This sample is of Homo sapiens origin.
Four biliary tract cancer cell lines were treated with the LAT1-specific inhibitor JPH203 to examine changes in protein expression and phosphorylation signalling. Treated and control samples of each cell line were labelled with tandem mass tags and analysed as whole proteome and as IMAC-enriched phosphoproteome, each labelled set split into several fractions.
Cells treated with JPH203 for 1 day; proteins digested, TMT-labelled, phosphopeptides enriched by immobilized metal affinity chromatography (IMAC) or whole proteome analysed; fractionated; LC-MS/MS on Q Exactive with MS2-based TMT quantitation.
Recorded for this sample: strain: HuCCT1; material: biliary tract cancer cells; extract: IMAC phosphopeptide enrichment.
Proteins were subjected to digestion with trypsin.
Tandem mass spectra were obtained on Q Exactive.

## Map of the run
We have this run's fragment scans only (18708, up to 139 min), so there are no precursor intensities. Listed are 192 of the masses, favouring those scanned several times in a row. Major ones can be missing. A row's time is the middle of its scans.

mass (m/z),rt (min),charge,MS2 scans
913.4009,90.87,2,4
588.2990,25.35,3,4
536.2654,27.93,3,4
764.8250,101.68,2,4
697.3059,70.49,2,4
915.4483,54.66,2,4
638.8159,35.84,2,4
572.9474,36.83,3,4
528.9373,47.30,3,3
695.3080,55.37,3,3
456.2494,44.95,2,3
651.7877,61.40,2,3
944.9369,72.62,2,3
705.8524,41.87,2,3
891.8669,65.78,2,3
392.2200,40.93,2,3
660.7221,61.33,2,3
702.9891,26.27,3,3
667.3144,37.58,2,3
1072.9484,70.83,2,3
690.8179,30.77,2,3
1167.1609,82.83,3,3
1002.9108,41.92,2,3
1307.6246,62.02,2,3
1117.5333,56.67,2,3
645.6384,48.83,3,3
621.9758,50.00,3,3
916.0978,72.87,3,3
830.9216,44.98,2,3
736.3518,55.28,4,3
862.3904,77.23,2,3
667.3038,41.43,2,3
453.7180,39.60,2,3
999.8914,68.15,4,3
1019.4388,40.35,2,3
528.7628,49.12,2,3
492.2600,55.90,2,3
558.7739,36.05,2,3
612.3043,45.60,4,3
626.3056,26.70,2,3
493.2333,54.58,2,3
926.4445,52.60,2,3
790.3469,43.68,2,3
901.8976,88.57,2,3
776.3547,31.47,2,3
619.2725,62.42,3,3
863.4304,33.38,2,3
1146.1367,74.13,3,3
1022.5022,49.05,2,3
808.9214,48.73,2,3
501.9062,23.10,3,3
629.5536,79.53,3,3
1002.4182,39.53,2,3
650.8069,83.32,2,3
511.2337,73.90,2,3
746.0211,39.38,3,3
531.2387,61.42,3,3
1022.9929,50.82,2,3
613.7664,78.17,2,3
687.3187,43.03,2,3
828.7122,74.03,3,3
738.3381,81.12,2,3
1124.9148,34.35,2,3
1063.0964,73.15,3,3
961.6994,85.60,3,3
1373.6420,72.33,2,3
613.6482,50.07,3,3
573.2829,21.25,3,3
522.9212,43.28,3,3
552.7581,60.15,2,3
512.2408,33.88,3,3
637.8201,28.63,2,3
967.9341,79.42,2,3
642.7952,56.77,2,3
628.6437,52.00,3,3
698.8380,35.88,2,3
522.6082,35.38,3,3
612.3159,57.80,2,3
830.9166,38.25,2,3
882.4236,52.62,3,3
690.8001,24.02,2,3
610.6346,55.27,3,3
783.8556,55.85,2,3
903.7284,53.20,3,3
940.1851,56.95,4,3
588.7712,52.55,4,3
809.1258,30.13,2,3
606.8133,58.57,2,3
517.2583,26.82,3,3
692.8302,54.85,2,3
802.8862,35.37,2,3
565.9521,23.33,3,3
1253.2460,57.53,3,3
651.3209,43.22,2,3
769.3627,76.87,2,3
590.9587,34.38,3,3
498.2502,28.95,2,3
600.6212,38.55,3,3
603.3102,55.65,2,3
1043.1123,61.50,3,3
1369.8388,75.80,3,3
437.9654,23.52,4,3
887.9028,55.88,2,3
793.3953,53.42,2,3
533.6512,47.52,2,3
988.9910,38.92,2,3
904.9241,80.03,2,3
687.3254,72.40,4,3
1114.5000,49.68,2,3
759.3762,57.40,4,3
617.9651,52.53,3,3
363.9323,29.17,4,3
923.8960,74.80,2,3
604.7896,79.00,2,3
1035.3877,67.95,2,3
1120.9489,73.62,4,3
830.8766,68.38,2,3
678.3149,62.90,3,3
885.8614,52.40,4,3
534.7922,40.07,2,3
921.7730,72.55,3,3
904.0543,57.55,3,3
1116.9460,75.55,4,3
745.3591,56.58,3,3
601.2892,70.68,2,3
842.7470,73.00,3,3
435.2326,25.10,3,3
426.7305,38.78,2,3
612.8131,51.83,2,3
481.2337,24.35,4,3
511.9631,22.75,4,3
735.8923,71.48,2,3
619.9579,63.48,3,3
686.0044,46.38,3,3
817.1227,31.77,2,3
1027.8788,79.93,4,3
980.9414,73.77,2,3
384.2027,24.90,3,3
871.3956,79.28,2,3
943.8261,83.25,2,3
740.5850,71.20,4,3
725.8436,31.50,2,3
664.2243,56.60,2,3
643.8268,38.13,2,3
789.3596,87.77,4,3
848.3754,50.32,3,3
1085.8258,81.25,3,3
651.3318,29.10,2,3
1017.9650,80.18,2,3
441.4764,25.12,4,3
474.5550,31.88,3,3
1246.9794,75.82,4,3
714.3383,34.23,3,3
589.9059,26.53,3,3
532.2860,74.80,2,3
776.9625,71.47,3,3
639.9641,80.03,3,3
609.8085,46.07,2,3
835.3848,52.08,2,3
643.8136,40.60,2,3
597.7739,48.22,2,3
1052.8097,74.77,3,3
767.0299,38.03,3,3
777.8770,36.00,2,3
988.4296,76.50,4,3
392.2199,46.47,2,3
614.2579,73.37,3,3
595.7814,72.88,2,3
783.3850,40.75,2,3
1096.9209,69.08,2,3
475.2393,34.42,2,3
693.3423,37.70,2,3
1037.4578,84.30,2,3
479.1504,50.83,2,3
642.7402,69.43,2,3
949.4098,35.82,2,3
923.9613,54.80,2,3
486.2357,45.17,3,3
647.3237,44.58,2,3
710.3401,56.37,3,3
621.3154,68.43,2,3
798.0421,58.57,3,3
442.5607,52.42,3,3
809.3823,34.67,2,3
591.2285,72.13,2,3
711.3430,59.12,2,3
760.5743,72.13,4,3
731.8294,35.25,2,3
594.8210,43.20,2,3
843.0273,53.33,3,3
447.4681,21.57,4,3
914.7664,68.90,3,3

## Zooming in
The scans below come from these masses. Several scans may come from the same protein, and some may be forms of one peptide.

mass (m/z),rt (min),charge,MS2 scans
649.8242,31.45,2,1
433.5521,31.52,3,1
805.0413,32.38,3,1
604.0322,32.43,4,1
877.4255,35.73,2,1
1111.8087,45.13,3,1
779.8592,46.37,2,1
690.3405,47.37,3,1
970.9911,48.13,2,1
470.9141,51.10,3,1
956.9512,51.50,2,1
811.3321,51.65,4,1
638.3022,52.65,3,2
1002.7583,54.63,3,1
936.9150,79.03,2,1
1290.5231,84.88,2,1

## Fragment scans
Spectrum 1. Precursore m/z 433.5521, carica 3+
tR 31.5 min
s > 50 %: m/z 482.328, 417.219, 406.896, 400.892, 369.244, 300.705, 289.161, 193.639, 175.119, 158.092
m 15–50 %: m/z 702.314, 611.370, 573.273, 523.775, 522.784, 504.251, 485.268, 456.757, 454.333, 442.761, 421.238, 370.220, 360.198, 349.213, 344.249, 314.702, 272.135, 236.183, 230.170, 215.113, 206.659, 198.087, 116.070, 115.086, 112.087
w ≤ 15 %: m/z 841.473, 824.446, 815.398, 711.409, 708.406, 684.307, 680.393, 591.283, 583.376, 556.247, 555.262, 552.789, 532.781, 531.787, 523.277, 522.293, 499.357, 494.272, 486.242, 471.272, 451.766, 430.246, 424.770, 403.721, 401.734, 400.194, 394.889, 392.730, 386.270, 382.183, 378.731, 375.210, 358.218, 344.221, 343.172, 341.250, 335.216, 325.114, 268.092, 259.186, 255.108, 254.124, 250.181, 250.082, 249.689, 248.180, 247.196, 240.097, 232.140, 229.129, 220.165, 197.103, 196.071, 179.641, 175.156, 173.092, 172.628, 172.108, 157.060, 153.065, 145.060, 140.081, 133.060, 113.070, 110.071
Interpretation: [+229.1629]-RLES[+79.9663]SGAGGR
Reliability: confident
From: Myeloid leukemia factor 2 (MLF2, Q15773)
Explained peaks: 175.119 y_1 +R, 232.140 y_2 +G, 289.161 y_3 +G, 360.198 y_4 +A, 417.219 y_5 +G, 504.251 y_6 +S, 386.270 b_1 +[+229.1629]-R, 193.639 b_1++, 499.357 b_2 +L, 250.181 b_2++, 314.702 b_3++ +E, 158.092 y_1-NH3, 215.113 y_2-NH3, 272.135 y_3-NH3, 343.172 y_4-NH3, 400.194 y_5-NH3, 486.242 y_6-H2O, 573.273 y_7-H3PO4, 702.314 y_8-H3PO4, 815.398 y_9-H3PO4, 482.328 b_2-NH3, 611.370 b_3-NH3, 349.213 b_4-H3PO4++, 392.730 b_5-H3PO4++, 841.473 b_6-H3PO4, 421.238 b_6-H3PO4++, 456.757 b_7-H3PO4++, 485.268 b_8-H3PO4++, 400.892 prec-H3PO4+++, 145.060 internal-SG, 112.087 Imm-R-NH3, 230.170 tag ion

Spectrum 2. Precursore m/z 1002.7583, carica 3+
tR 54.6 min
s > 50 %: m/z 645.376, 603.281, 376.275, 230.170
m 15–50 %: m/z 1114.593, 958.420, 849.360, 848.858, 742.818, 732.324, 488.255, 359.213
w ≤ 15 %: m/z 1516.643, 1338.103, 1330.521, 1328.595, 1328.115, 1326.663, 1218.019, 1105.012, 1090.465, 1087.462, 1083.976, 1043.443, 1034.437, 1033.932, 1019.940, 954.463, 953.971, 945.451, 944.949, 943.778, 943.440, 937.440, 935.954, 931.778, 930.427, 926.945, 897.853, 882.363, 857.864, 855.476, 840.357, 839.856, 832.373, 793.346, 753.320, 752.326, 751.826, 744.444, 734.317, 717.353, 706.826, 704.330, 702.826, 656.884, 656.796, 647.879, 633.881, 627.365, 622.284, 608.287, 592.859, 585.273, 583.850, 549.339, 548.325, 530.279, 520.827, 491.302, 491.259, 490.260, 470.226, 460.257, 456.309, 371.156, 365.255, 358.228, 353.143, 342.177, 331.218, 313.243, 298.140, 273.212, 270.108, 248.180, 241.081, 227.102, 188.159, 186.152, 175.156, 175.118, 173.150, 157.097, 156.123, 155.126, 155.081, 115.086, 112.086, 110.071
Interpretation: [+229.1629]-EEDEPEERS[+79.9663]GDET[+79.9663]PGSEVPGDK[+229.1629]
Reliability: fairly confident
From: Heterogeneous nuclear ribonucleoprotein U-like protein 2 (HNRNPUL2, Q1KMD3)
Explained peaks: 376.275 y_1 +K[+229.1629], 491.302 y_2 +D, 548.325 y_3 +G, 645.376 y_4 +P, 744.444 y_5 +V, 1114.593 y_9, 359.213 b_1 +[+229.1629]-E, 488.255 b_2 +E, 603.281 b_3 +D, 732.324 b_4 +E, 958.420 b_6 +PE, 1087.462 b_7 +E, 622.284 b_8++ +R, 627.365 y_4-H2O, 855.476 y_6-H2O, 1326.663 y_11-H3PO4, 585.273 b_3-H2O, 656.796 b_9-H3PO4++, 742.818 b_11-H3PO4++, 897.853 b_13-H3PO4++, 331.218 a_1, 460.257 a_2, 704.330 a_4, 930.427 a_6, 155.081 internal-PG, 227.102 internal-EP, 270.108 internal-PGD, 371.156 internal-PGSE, 470.226 internal-PGSEV, 112.086 Imm-R-NH3, 230.170 tag ion

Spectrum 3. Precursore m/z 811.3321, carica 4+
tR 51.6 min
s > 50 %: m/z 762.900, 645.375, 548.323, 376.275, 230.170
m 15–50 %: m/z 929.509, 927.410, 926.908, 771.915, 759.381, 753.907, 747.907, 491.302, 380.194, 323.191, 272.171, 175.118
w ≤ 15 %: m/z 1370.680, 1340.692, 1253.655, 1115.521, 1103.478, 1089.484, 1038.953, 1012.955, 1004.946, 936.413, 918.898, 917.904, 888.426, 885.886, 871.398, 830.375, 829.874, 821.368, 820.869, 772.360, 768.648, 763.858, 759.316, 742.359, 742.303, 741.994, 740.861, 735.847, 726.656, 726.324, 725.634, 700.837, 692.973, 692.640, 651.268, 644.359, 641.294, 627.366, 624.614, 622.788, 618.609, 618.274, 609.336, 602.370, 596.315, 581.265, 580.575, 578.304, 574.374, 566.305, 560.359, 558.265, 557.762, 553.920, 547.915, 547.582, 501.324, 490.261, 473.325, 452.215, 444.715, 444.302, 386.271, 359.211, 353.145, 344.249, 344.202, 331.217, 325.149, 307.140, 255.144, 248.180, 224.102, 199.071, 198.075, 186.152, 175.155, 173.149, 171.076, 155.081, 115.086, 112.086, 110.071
Interpretation: [+229.1629]-REEDEPEERS[+79.9663]GDET[+79.9663]PGS[+79.9663]EVPGDK[+229.1629]
Reliability: doubtful
From: Heterogeneous nuclear ribonucleoprotein U-like protein 2 (HNRNPUL2, Q1KMD3), if the peptide is right
Explained peaks: 376.275 y_1 +K[+229.1629], 491.302 y_2 +D, 548.323 y_3 +G, 645.375 y_4 +P, 323.191 y_4++, 386.271 b_1 +[+229.1629]-R, 644.359 b_3 +EE, 759.381 b_4 +D, 380.194 b_4++, 888.426 b_5 +E, 444.715 b_5++, 557.762 b_7++ +PE, 627.366 y_4-H2O, 742.359 b_4-NH3, 871.398 b_5-NH3, 820.869 b_12-H3PO4++, 112.086 Imm-R-NH3, 230.170 tag ion, 821.368 b_12-H3PO4++ M+1

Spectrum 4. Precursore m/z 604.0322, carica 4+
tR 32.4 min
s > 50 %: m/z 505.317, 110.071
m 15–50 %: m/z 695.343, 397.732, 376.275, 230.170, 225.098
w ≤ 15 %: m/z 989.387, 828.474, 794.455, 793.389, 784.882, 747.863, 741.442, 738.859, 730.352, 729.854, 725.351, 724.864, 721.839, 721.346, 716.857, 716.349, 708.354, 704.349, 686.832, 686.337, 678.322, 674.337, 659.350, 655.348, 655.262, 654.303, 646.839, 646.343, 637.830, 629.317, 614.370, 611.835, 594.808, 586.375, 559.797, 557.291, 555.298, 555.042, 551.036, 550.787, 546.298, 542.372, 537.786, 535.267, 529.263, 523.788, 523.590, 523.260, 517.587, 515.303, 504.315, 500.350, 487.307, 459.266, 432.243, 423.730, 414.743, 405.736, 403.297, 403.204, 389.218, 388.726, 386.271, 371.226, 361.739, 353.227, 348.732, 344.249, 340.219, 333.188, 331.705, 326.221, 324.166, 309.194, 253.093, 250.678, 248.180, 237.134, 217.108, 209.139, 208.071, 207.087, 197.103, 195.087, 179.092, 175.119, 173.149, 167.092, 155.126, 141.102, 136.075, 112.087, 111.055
Interpretation: [+229.1629]-RRHDS[+79.9663]VENSDS[+79.9663]HVEK[+229.1629]
Reliability: fairly confident
Other contenders: [+229.1629]-RRHDS[+79.9663]VENS[+79.9663]DSHVEK[+229.1629], doubtful
The fragments leave the site open.
From: Ubiquitin carboxyl-terminal hydrolase 42 (USP42, Q9H9J4)
Explained peaks (best match): 376.275 y_1 +K[+229.1629], 505.317 y_2 +E, 741.442 y_4 +HV, 371.226 y_4++, 386.271 b_1 +[+229.1629]-R, 542.372 b_2 +R, 340.219 b_3++ +H, 794.455 b_4 +D, 397.732 b_4++, 487.307 y_2-H2O, 586.375 y_3-H2O, 405.736 y_5-H3PO4++, 331.705 b_3-NH3++, 388.726 b_4-H2O++, 389.218 b_4-NH3++, 432.243 b_5-H3PO4++, 546.298 b_7-H3PO4++, 646.839 b_9-H3PO4++, 704.349 b_10-H3PO4++, 209.139 internal-HV-CO, 225.098 internal-HD-CO, 237.134 internal-HV, 253.093 internal-HD, 110.071 Imm-H, 112.087 Imm-R-NH3, 230.170 tag ion

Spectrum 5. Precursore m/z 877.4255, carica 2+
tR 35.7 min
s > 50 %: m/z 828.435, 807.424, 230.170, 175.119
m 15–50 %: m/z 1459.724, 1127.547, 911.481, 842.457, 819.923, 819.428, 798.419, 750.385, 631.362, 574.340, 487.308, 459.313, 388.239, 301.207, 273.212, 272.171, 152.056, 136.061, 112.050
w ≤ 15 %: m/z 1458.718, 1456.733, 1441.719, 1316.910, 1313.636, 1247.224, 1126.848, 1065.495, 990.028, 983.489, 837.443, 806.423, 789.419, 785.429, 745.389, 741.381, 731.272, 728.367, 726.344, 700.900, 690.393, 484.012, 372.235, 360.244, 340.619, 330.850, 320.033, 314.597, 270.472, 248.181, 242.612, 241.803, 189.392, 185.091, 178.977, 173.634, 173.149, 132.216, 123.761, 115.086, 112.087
Interpretation: [+229.1629]-ASVSGPNS[+79.9663]PSETRR
Reliability: confident
From: E3 ubiquitin-protein ligase Midline-1 (MID1, O15344)
Explained peaks: 175.119 y_1 +R, 745.389 y_6, 301.207 b_1 +[+229.1629]-A, 388.239 b_2 +S, 487.308 b_3 +V, 574.340 b_4 +S, 631.362 b_5 +G, 842.457 b_7 +PN, 728.367 y_6-NH3, 911.481 b_8-H3PO4, 741.381 b_13-H3PO4++, 273.212 a_1, 360.244 a_2, 459.313 a_3, 828.435 prec-H3PO4++, 112.087 Imm-R-NH3, 230.170 tag ion

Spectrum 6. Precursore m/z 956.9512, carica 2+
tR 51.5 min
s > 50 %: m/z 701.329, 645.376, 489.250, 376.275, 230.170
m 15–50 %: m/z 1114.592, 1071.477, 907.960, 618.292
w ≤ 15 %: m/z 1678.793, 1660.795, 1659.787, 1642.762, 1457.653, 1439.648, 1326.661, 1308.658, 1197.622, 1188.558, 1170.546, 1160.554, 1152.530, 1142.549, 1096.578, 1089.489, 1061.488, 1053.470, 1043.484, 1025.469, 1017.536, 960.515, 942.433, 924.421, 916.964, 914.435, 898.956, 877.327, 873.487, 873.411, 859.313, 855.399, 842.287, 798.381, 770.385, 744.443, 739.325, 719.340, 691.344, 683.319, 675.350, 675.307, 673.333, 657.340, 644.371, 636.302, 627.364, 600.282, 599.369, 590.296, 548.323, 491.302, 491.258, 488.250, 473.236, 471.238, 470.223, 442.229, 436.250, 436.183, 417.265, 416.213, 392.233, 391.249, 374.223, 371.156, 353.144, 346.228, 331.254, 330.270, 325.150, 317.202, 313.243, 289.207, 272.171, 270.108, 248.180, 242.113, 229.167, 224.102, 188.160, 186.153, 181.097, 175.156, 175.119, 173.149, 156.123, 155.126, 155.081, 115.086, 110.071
Relative to scan 2, this peptide measures about 1093.37 Da lighter. Recurring here: scan 2's y_1, y_2, y_3, y_4, y_5 and y_9.
Interpretation: [+229.1629]-SGDET[+79.9663]PGSEVPGDK[+229.1629]
Reliability: confident
From: Heterogeneous nuclear ribonucleoprotein U-like protein 2 (HNRNPUL2, Q1KMD3)
Explained peaks: 376.275 y_1 +K[+229.1629], 491.302 y_2 +D, 548.323 y_3 +G, 645.376 y_4 +P, 744.443 y_5 +V, 873.487 y_6 +E, 960.515 y_7 +S, 1017.536 y_8 +G, 1114.592 y_9 +P, 317.202 b_1 +[+229.1629]-S, 374.223 b_2 +G, 489.250 b_3 +D, 618.292 b_4 +E, 627.364 y_4-H2O, 1096.578 y_9-H2O, 1197.622 y_10-H3PO4, 1326.661 y_11-H3PO4, 471.238 b_3-H2O, 600.282 b_4-H2O, 701.329 b_5-H3PO4, 798.381 b_6-H3PO4, 855.399 b_7-H3PO4, 942.433 b_8-H3PO4, 1071.477 b_9-H3PO4, 1170.546 b_10-H3PO4, 1439.648 b_13-H3PO4, 289.207 a_1, 346.228 a_2, 590.296 a_4, 907.960 prec-H3PO4++, 155.081 internal-PG, 224.102 internal-PGS-H2O, 242.113 internal-PGS, 270.108 internal-PGD, 371.156 internal-PGSE, 470.223 internal-PGSEV, 230.170 tag ion

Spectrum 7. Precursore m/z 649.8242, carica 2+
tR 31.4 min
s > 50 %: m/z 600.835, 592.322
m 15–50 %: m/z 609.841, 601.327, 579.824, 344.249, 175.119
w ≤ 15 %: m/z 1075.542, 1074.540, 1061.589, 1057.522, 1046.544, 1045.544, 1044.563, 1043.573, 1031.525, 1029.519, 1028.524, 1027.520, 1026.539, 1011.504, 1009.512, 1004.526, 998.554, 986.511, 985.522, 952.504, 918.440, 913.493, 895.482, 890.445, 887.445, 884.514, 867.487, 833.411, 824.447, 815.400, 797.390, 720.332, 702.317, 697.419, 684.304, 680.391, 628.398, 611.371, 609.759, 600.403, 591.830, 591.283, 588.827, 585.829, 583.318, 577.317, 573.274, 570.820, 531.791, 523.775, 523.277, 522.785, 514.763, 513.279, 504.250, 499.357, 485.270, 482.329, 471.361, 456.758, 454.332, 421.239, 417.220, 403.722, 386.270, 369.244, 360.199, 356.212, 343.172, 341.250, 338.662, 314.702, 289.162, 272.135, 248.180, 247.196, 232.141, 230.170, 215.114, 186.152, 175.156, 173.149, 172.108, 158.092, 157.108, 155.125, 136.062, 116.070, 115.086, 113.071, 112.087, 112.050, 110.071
Same neutral mass as scan 1, at another charge and at about the same time. Recurring here: scan 1's b_1, b_2, y_1, y_2, y_3, y_4, y_5 and y_6.
Interpretation: [+229.1629]-RLES[+79.9663]SGAGGR
Reliability: fairly confident
From: Myeloid leukemia factor 2 (MLF2, Q15773)
Explained peaks: 175.119 y_1 +R, 232.141 y_2 +G, 289.162 y_3 +G, 360.199 y_4 +A, 417.220 y_5 +G, 504.250 y_6 +S, 386.270 b_1 +[+229.1629]-R, 499.357 b_2 +L, 628.398 b_3 +E, 157.108 y_1-H2O, 158.092 y_1-NH3, 215.114 y_2-NH3, 272.135 y_3-NH3, 343.172 y_4-NH3, 573.274 y_7-H3PO4, 702.317 y_8-H3PO4, 815.400 y_9-H3PO4, 482.329 b_2-NH3, 611.371 b_3-NH3, 697.419 b_4-H3PO4, 421.239 b_6-H3PO4++, 456.758 b_7-H3PO4++, 485.270 b_8-H3PO4++, 471.361 a_2, 600.403 a_3, 600.835 prec-H3PO4++, 112.087 Imm-R-NH3, 230.170 tag ion

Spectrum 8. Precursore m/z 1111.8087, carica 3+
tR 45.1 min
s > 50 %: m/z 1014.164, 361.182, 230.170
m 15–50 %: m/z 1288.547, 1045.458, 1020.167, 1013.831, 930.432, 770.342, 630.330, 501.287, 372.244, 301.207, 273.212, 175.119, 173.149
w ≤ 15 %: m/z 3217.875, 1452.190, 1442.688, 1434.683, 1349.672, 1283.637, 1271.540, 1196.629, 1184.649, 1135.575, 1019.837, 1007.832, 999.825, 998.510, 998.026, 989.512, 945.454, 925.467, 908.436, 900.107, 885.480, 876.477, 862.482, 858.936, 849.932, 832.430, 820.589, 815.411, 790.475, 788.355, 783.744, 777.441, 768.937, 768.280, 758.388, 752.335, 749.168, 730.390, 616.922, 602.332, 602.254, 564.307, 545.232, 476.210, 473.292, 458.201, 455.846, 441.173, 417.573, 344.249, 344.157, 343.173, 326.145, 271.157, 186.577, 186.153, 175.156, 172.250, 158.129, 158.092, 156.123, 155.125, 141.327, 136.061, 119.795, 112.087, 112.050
Interpretation: [+229.1629]-AAEEQGDDQDS[+79.9663]EK[+229.1629]S[+79.9663]K[+229.1629]PAGS[+79.9663]DGER
Reliability: fairly confident
From: Heterogeneous nuclear ribonucleoprotein U-like protein 2 (HNRNPUL2, Q1KMD3)
Explained peaks: 175.119 y_1 +R, 361.182 y_3 +GE, 476.210 y_4 +D, 301.207 b_1 +[+229.1629]-A, 372.244 b_2 +A, 501.287 b_3 +E, 630.330 b_4 +E, 758.388 b_5 +Q, 815.411 b_6 +G, 930.432 b_7 +D, 1045.458 b_8 +D, 1288.547 b_10 +QD, 158.092 y_1-NH3, 343.173 y_3-H2O, 344.157 y_3-NH3, 458.201 y_4-H2O, 545.232 y_5-H3PO4, 602.254 y_6-H3PO4, 770.342 y_8-H3PO4, 564.307 y_9-H3PO4++, 273.212 a_1, 344.249 a_2, 473.292 a_3, 602.332 a_4, 730.390 a_5, 112.087 Imm-R-NH3, 230.170 tag ion

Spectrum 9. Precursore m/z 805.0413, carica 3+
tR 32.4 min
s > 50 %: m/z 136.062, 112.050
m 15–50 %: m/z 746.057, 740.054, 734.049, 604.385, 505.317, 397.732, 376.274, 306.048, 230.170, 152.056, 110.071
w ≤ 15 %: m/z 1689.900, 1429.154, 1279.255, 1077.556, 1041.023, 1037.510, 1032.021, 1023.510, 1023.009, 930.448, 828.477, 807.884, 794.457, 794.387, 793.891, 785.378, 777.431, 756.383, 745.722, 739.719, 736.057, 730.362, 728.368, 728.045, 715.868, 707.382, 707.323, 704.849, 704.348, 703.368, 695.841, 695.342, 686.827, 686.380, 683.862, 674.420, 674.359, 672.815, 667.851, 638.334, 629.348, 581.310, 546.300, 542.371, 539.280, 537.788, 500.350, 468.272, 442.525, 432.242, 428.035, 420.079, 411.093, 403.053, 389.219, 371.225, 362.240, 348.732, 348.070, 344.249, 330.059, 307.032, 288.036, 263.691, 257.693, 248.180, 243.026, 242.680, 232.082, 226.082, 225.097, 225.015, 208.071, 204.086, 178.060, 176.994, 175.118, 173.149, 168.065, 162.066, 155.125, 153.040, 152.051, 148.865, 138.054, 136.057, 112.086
Same neutral mass as scan 4, at another charge and at about the same time. A modification may sit on another residue here, which would move the fragments between the two sites. Recurring here: scan 4's b_2, b_4, b_4++, y_1, y_2 and y_4++.
Interpretation: [+229.1629]-RRHDS[+79.9663]VENS[+79.9663]DSHVEK[+229.1629]
Reliability: fairly confident
Other contenders: [+229.1629]-RRHDS[+79.9663]VENSDS[+79.9663]HVEK[+229.1629], doubtful
The fragments leave the site open.
From: Ubiquitin carboxyl-terminal hydrolase 42 (USP42, Q9H9J4)
Explained peaks (best match): 376.274 y_1 +K[+229.1629], 505.317 y_2 +E, 604.385 y_3 +V, 371.225 y_4++ +H, 828.477 y_5 +S, 542.371 b_2 +[+229.1629]-RR, 794.457 b_4 +HD, 397.732 b_4++, 777.431 b_4-NH3, 389.219 b_4-NH3++, 432.242 b_5-H3PO4++, 546.300 b_7-H3PO4++, 411.093 internal-ENS[+79.9663], 110.071 Imm-H, 112.086 Imm-R-NH3, 230.170 tag ion

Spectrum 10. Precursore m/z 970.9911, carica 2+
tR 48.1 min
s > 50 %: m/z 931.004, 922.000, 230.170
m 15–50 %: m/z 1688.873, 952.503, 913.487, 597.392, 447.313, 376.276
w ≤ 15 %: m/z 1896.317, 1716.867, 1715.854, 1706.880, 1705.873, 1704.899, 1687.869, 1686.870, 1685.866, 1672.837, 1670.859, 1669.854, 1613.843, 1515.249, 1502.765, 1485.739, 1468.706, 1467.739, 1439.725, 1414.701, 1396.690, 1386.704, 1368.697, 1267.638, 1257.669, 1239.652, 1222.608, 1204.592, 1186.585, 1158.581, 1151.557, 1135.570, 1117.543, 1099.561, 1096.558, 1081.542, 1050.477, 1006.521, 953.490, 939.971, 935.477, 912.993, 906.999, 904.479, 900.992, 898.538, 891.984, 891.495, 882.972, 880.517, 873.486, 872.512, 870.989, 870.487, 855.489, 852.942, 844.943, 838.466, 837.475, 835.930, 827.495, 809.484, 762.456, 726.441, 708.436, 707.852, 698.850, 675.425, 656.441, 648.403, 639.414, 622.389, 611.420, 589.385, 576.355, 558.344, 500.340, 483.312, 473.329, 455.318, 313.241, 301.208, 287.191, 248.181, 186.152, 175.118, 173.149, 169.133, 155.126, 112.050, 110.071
Interpretation: [+229.1629]-GPVRS[+79.9663]EDESVEAK[+229.1629]
Reliability: confident
From: Histone-lysine N-methyltransferase 2B (KMT2B, Q9UMN6)
Explained peaks: 376.276 y_1 +K[+229.1629], 447.313 y_2 +A, 576.355 y_3 +E, 675.425 y_4 +V, 762.456 y_5 +S, 891.495 y_6 +E, 1006.521 y_7 +D, 1135.570 y_8 +E, 287.191 b_1 +[+229.1629]-G, 483.312 b_3 +PV, 639.414 b_4 +R, 1050.477 b_7 +S[+79.9663]ED, 558.344 y_3-H2O, 873.486 y_6-H2O, 1204.592 y_9-H3PO4, 622.389 b_4-NH3, 708.436 b_5-H3PO4, 837.475 b_6-H3PO4, 952.503 b_7-H3PO4, 1081.542 b_8-H3PO4, 1267.638 b_10-H3PO4, 1396.690 b_11-H3PO4, 698.850 b_11-H3PO4++, 1467.739 b_12-H3PO4, 455.318 a_3, 611.420 a_4, 922.000 prec-H3PO4++, 230.170 tag ion

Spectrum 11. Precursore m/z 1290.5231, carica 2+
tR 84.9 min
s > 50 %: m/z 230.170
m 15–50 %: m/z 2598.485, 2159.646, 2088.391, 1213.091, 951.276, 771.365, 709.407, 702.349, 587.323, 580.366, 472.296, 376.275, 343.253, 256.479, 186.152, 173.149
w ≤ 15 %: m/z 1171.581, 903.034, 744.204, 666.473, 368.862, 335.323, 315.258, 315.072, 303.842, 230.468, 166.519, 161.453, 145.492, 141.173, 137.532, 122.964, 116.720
Interpretation: [+229.1629]-LEDDS[+79.9663]EES[+79.9663]DAEFDEGFK[+229.1629]
Reliability: confident
From: DNA excision repair protein ERCC-6 (ERCC6, Q03468)
Explained peaks: 376.275 y_1 +K[+229.1629], 580.366 y_3 +GF, 709.407 y_4 +E, 1171.581 y_8, 343.253 b_1 +[+229.1629]-L, 472.296 b_2 +E, 587.323 b_3 +D, 702.349 b_4 +D, 771.365 b_5-H3PO4, 315.258 a_1, 230.170 tag ion

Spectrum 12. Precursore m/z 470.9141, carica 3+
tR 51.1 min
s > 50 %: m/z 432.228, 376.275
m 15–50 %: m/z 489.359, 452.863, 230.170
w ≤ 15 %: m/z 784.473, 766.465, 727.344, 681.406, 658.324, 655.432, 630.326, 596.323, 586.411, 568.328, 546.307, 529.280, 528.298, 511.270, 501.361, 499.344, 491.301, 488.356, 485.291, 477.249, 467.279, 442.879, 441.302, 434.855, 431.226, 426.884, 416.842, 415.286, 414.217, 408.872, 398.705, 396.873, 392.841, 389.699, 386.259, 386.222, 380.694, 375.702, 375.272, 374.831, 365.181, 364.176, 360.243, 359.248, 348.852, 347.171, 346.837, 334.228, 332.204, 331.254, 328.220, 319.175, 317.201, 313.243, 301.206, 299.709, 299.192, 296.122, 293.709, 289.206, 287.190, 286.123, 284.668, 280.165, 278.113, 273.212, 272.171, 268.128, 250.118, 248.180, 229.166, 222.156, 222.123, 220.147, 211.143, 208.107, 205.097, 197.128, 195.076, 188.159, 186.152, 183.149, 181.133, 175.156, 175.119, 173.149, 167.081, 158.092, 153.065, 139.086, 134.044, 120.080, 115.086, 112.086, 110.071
Interpretation: [+229.1629]-SDPES[+79.9663]PIK[+229.1629]
Reliability: confident
From: EH domain-binding protein 1 (EHBP1, Q8NDI1)
Explained peaks: 376.275 y_1 +K[+229.1629], 489.359 y_2 +I, 586.411 y_3 +P, 293.709 y_3++, 317.201 b_1 +[+229.1629]-S, 432.228 b_2 +D, 529.280 b_3 +P, 658.324 b_4 +E, 359.248 y_1-NH3, 655.432 y_4-H3PO4, 328.220 y_4-H3PO4++, 784.473 y_5-H3PO4, 414.217 b_2-H2O, 511.270 b_3-H2O, 727.344 b_5-H3PO4, 289.206 a_1, 630.326 a_4, 183.149 internal-PI-CO, 211.143 internal-PI, 230.170 tag ion

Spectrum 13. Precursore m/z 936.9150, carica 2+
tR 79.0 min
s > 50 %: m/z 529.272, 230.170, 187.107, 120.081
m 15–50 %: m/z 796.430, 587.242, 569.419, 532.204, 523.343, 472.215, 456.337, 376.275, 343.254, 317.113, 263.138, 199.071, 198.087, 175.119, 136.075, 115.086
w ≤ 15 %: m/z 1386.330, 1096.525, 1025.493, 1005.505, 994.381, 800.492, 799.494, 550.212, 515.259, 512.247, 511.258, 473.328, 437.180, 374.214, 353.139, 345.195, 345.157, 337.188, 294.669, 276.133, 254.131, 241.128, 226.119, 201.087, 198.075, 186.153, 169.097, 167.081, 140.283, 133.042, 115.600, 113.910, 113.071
Interpretation: [+42.0106]-GTRDDEYDY[+79.9663]LFK[+229.1629]
Reliability: tentative
Other contenders: [+42.0106]-GTRDDEY[+79.9663]DYLFK[+229.1629], tentative
The fragments leave the site open.
From: Ras-related protein Rab-11B (RAB11B, Q15907) (or a close relative)
Explained peaks (best match): 376.275 y_1 +K[+229.1629], 523.343 y_2 +F, 201.087 b_2 +[+42.0106]-GT, 472.215 b_4 +RD, 587.242 b_5 +D, 994.381 b_8 +EYD, 120.081 Imm-F, 136.075 Imm-Y, 230.170 tag ion

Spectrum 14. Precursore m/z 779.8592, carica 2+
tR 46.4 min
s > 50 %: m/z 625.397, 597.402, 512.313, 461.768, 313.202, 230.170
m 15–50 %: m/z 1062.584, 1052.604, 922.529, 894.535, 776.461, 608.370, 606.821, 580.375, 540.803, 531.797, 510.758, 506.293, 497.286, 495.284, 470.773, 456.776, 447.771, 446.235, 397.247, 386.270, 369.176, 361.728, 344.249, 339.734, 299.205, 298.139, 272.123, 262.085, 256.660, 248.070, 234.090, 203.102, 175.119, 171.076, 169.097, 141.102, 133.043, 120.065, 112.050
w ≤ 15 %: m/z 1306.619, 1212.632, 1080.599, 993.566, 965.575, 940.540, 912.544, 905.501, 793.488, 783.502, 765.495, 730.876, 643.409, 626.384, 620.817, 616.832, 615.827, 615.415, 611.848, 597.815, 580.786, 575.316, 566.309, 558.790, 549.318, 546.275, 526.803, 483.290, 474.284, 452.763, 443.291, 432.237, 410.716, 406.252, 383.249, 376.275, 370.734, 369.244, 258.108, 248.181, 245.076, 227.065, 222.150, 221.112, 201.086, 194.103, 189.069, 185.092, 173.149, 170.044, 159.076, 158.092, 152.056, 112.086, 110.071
Interpretation: [+229.1629]-RGS[+79.9663]LPAEASC[+57.0215]TT
Reliability: confident
From: Isoform 2 of Synaptopodin (SYNPO, Q8N3V7-2)
Explained peaks: 120.065 y_1 +T, 221.112 y_2 +T, 386.270 b_1 +[+229.1629]-R, 443.291 b_2 +G, 446.235 b_6++, 510.758 b_7++ +E, 546.275 b_8++ +A, 203.102 y_2-H2O, 512.313 b_3-H3PO4, 625.397 b_4-H3PO4, 793.488 b_6-H3PO4, 397.247 b_6-H3PO4++, 922.529 b_7-H3PO4, 461.768 b_7-H3PO4++, 993.566 b_8-H3PO4, 497.286 b_8-H3PO4++, 1080.599 b_9-H3PO4, 540.803 b_9-H3PO4++, 580.786 b_9-H2O++, 620.817 b_10-H3PO4++, 730.876 prec-H3PO4++, 272.123 internal-AEA, 298.139 internal-PAE, 369.176 internal-PAEA, 112.086 Imm-R-NH3, 133.043 Imm-C(cam), 230.170 tag ion

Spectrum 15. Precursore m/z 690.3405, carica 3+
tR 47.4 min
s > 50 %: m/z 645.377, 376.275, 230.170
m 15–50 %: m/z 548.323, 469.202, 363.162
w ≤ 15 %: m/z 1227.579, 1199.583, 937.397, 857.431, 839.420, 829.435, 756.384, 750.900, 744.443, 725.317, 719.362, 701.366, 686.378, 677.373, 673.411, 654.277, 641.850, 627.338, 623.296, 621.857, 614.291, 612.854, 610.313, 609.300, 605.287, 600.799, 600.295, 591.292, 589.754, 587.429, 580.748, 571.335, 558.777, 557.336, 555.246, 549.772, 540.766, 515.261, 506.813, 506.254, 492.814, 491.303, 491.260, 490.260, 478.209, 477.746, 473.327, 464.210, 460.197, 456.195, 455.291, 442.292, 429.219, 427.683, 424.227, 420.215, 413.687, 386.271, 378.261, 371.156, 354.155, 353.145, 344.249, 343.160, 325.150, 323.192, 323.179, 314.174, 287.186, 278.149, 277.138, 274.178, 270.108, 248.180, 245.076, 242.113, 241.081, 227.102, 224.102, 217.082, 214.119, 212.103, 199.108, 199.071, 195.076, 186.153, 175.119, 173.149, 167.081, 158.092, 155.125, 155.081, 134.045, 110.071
Against scan 6, this peptide measures about 156.11 Da heavier. Recurring here: that scan's y_1, y_2, y_3, y_4 and y_5.
Interpretation: [+229.1629]-RS[+79.9663]GDETPGSEVPGDK[+229.1629]
Reliability: confident
From: Heterogeneous nuclear ribonucleoprotein U-like protein 2 (HNRNPUL2, Q1KMD3)
Explained peaks: 376.275 y_1 +K[+229.1629], 491.303 y_2 +D, 548.323 y_3 +G, 645.377 y_4 +P, 323.192 y_4++, 744.443 y_5 +V, 386.271 b_1 +[+229.1629]-R, 277.138 b_2++ +S[+79.9663], 725.317 b_4 +GD, 363.162 b_4++, 427.683 b_5++ +E, 478.209 b_6++ +T, 555.246 b_8++ +PG, 455.291 b_2-H3PO4, 627.338 b_4-H3PO4, 314.174 b_4-H3PO4++, 354.155 b_4-H2O++, 756.384 b_5-H3PO4, 857.431 b_6-H3PO4, 937.397 b_6-H2O, 429.219 b_6-H3PO4++, 469.202 b_6-H2O++, 477.746 b_7-H3PO4++, 506.254 b_8-H3PO4++, 549.772 b_9-H3PO4++, 589.754 b_9-H2O++, 1227.579 b_10-H3PO4, 614.291 b_10-H3PO4++, 654.277 b_10-H2O++, 155.081 internal-PG, 199.071 internal-SE-H2O, 199.108 internal-TP, 217.082 internal-SE, 224.102 internal-PGS-H2O, 242.113 internal-PGS, 245.076 internal-DE, 270.108 internal-PGD, 343.160 internal-TPGS, 371.156 internal-PGSE, 230.170 tag ion

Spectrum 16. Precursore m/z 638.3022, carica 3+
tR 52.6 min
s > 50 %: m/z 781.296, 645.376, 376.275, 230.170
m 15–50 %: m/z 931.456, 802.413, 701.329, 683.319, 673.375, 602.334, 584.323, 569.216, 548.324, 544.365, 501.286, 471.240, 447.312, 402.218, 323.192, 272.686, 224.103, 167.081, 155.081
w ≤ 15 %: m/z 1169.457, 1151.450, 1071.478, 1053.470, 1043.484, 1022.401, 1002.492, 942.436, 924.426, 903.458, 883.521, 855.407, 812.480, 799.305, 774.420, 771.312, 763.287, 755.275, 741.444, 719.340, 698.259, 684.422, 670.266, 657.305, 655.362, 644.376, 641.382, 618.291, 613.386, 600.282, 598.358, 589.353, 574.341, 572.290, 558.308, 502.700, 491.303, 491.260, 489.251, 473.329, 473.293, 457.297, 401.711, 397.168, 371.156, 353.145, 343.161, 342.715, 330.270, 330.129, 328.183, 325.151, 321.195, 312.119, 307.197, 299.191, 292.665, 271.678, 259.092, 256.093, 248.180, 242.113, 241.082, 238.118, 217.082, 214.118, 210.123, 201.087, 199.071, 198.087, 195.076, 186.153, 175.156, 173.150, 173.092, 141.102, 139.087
Same neutral mass as scan 6, at another charge. A modification may sit on another residue here, which would move the fragments between the two sites. Recurring here: that scan's y_1, y_2, y_3 and y_4.
Interpretation: [+229.1629]-S[+79.9663]GDETPGSEVPGDK[+229.1629]
Reliability: confident
From: Heterogeneous nuclear ribonucleoprotein U-like protein 2 (HNRNPUL2, Q1KMD3)
Explained peaks: 376.275 y_1 +K[+229.1629], 491.303 y_2 +D, 548.324 y_3 +G, 645.376 y_4 +P, 323.192 y_4++, 397.168 b_1 +[+229.1629]-S[+79.9663], 569.216 b_3 +GD, 698.259 b_4 +E, 799.305 b_5 +T, 1169.457 b_9, 473.293 y_2-H2O, 471.240 b_3-H3PO4, 600.282 b_4-H3PO4, 701.329 b_5-H3PO4, 781.296 b_5-H2O, 855.407 b_7-H3PO4, 942.436 b_8-H3PO4, 1022.401 b_8-H2O, 1071.478 b_9-H3PO4, 1151.450 b_9-H2O, 670.266 a_4, 771.312 a_5, 224.103 internal-PGS-H2O, 242.113 internal-PGS, 343.161 internal-TPGS, 371.156 internal-PGSE, 230.170 tag ion

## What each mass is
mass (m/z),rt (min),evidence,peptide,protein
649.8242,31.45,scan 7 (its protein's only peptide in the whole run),[+229.1629]-RLES[+79.9663]SGAGGR,MLF2 (rests on one peptide)
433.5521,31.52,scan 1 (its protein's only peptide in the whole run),[+229.1629]-RLES[+79.9663]SGAGGR,MLF2 (rests on one peptide)
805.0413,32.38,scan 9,[+229.1629]-RRHDS[+79.9663]VENS[+79.9663]DSHVEK[+229.1629] (site uncertain),USP42
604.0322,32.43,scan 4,[+229.1629]-RRHDS[+79.9663]VENSDS[+79.9663]HVEK[+229.1629] (site uncertain),USP42
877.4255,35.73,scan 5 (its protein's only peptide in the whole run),[+229.1629]-ASVSGPNS[+79.9663]PSETRR,MID1 (rests on one peptide)
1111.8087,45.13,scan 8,[+229.1629]-AAEEQGDDQDS[+79.9663]EK[+229.1629]S[+79.9663]K[+229.1629]PAGS[+79.9663]DGER,HNRNPUL2
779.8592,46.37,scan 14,[+229.1629]-RGS[+79.9663]LPAEASC[+57.0215]TT,SYNPO
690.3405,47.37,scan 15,[+229.1629]-RS[+79.9663]GDETPGSEVPGDK[+229.1629],HNRNPUL2
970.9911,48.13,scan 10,[+229.1629]-GPVRS[+79.9663]EDESVEAK[+229.1629],KMT2B
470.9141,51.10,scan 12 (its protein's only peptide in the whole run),[+229.1629]-SDPES[+79.9663]PIK[+229.1629],EHBP1 (rests on one peptide)
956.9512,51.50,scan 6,[+229.1629]-SGDET[+79.9663]PGSEVPGDK[+229.1629],HNRNPUL2
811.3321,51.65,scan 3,[+229.1629]-REEDEPEERS[+79.9663]GDET[+79.9663]PGS[+79.9663]EVPGDK[+229.1629] (only a guess),"HNRNPUL2, if the peptide is right"
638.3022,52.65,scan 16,[+229.1629]-S[+79.9663]GDETPGSEVPGDK[+229.1629],HNRNPUL2
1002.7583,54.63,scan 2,[+229.1629]-EEDEPEERS[+79.9663]GDET[+79.9663]PGSEVPGDK[+229.1629],HNRNPUL2
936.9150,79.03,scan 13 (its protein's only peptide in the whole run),[+42.0106]-GTRDDEYDY[+79.9663]LFK[+229.1629] (site uncertain),RAB11B (or a close relative) (rests on one peptide)
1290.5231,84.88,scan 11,[+229.1629]-LEDDS[+79.9663]EES[+79.9663]DAEFDEGFK[+229.1629],ERCC6

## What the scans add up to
- Scans 2, 6, 8, 15 and 16: 4 peptides of Heterogeneous nuclear ribonucleoprotein U-like protein 2 (HNRNPUL2, Q1KMD3). These scans cover residues 153-197 of its 747 residues. Scan 3 may belong here too.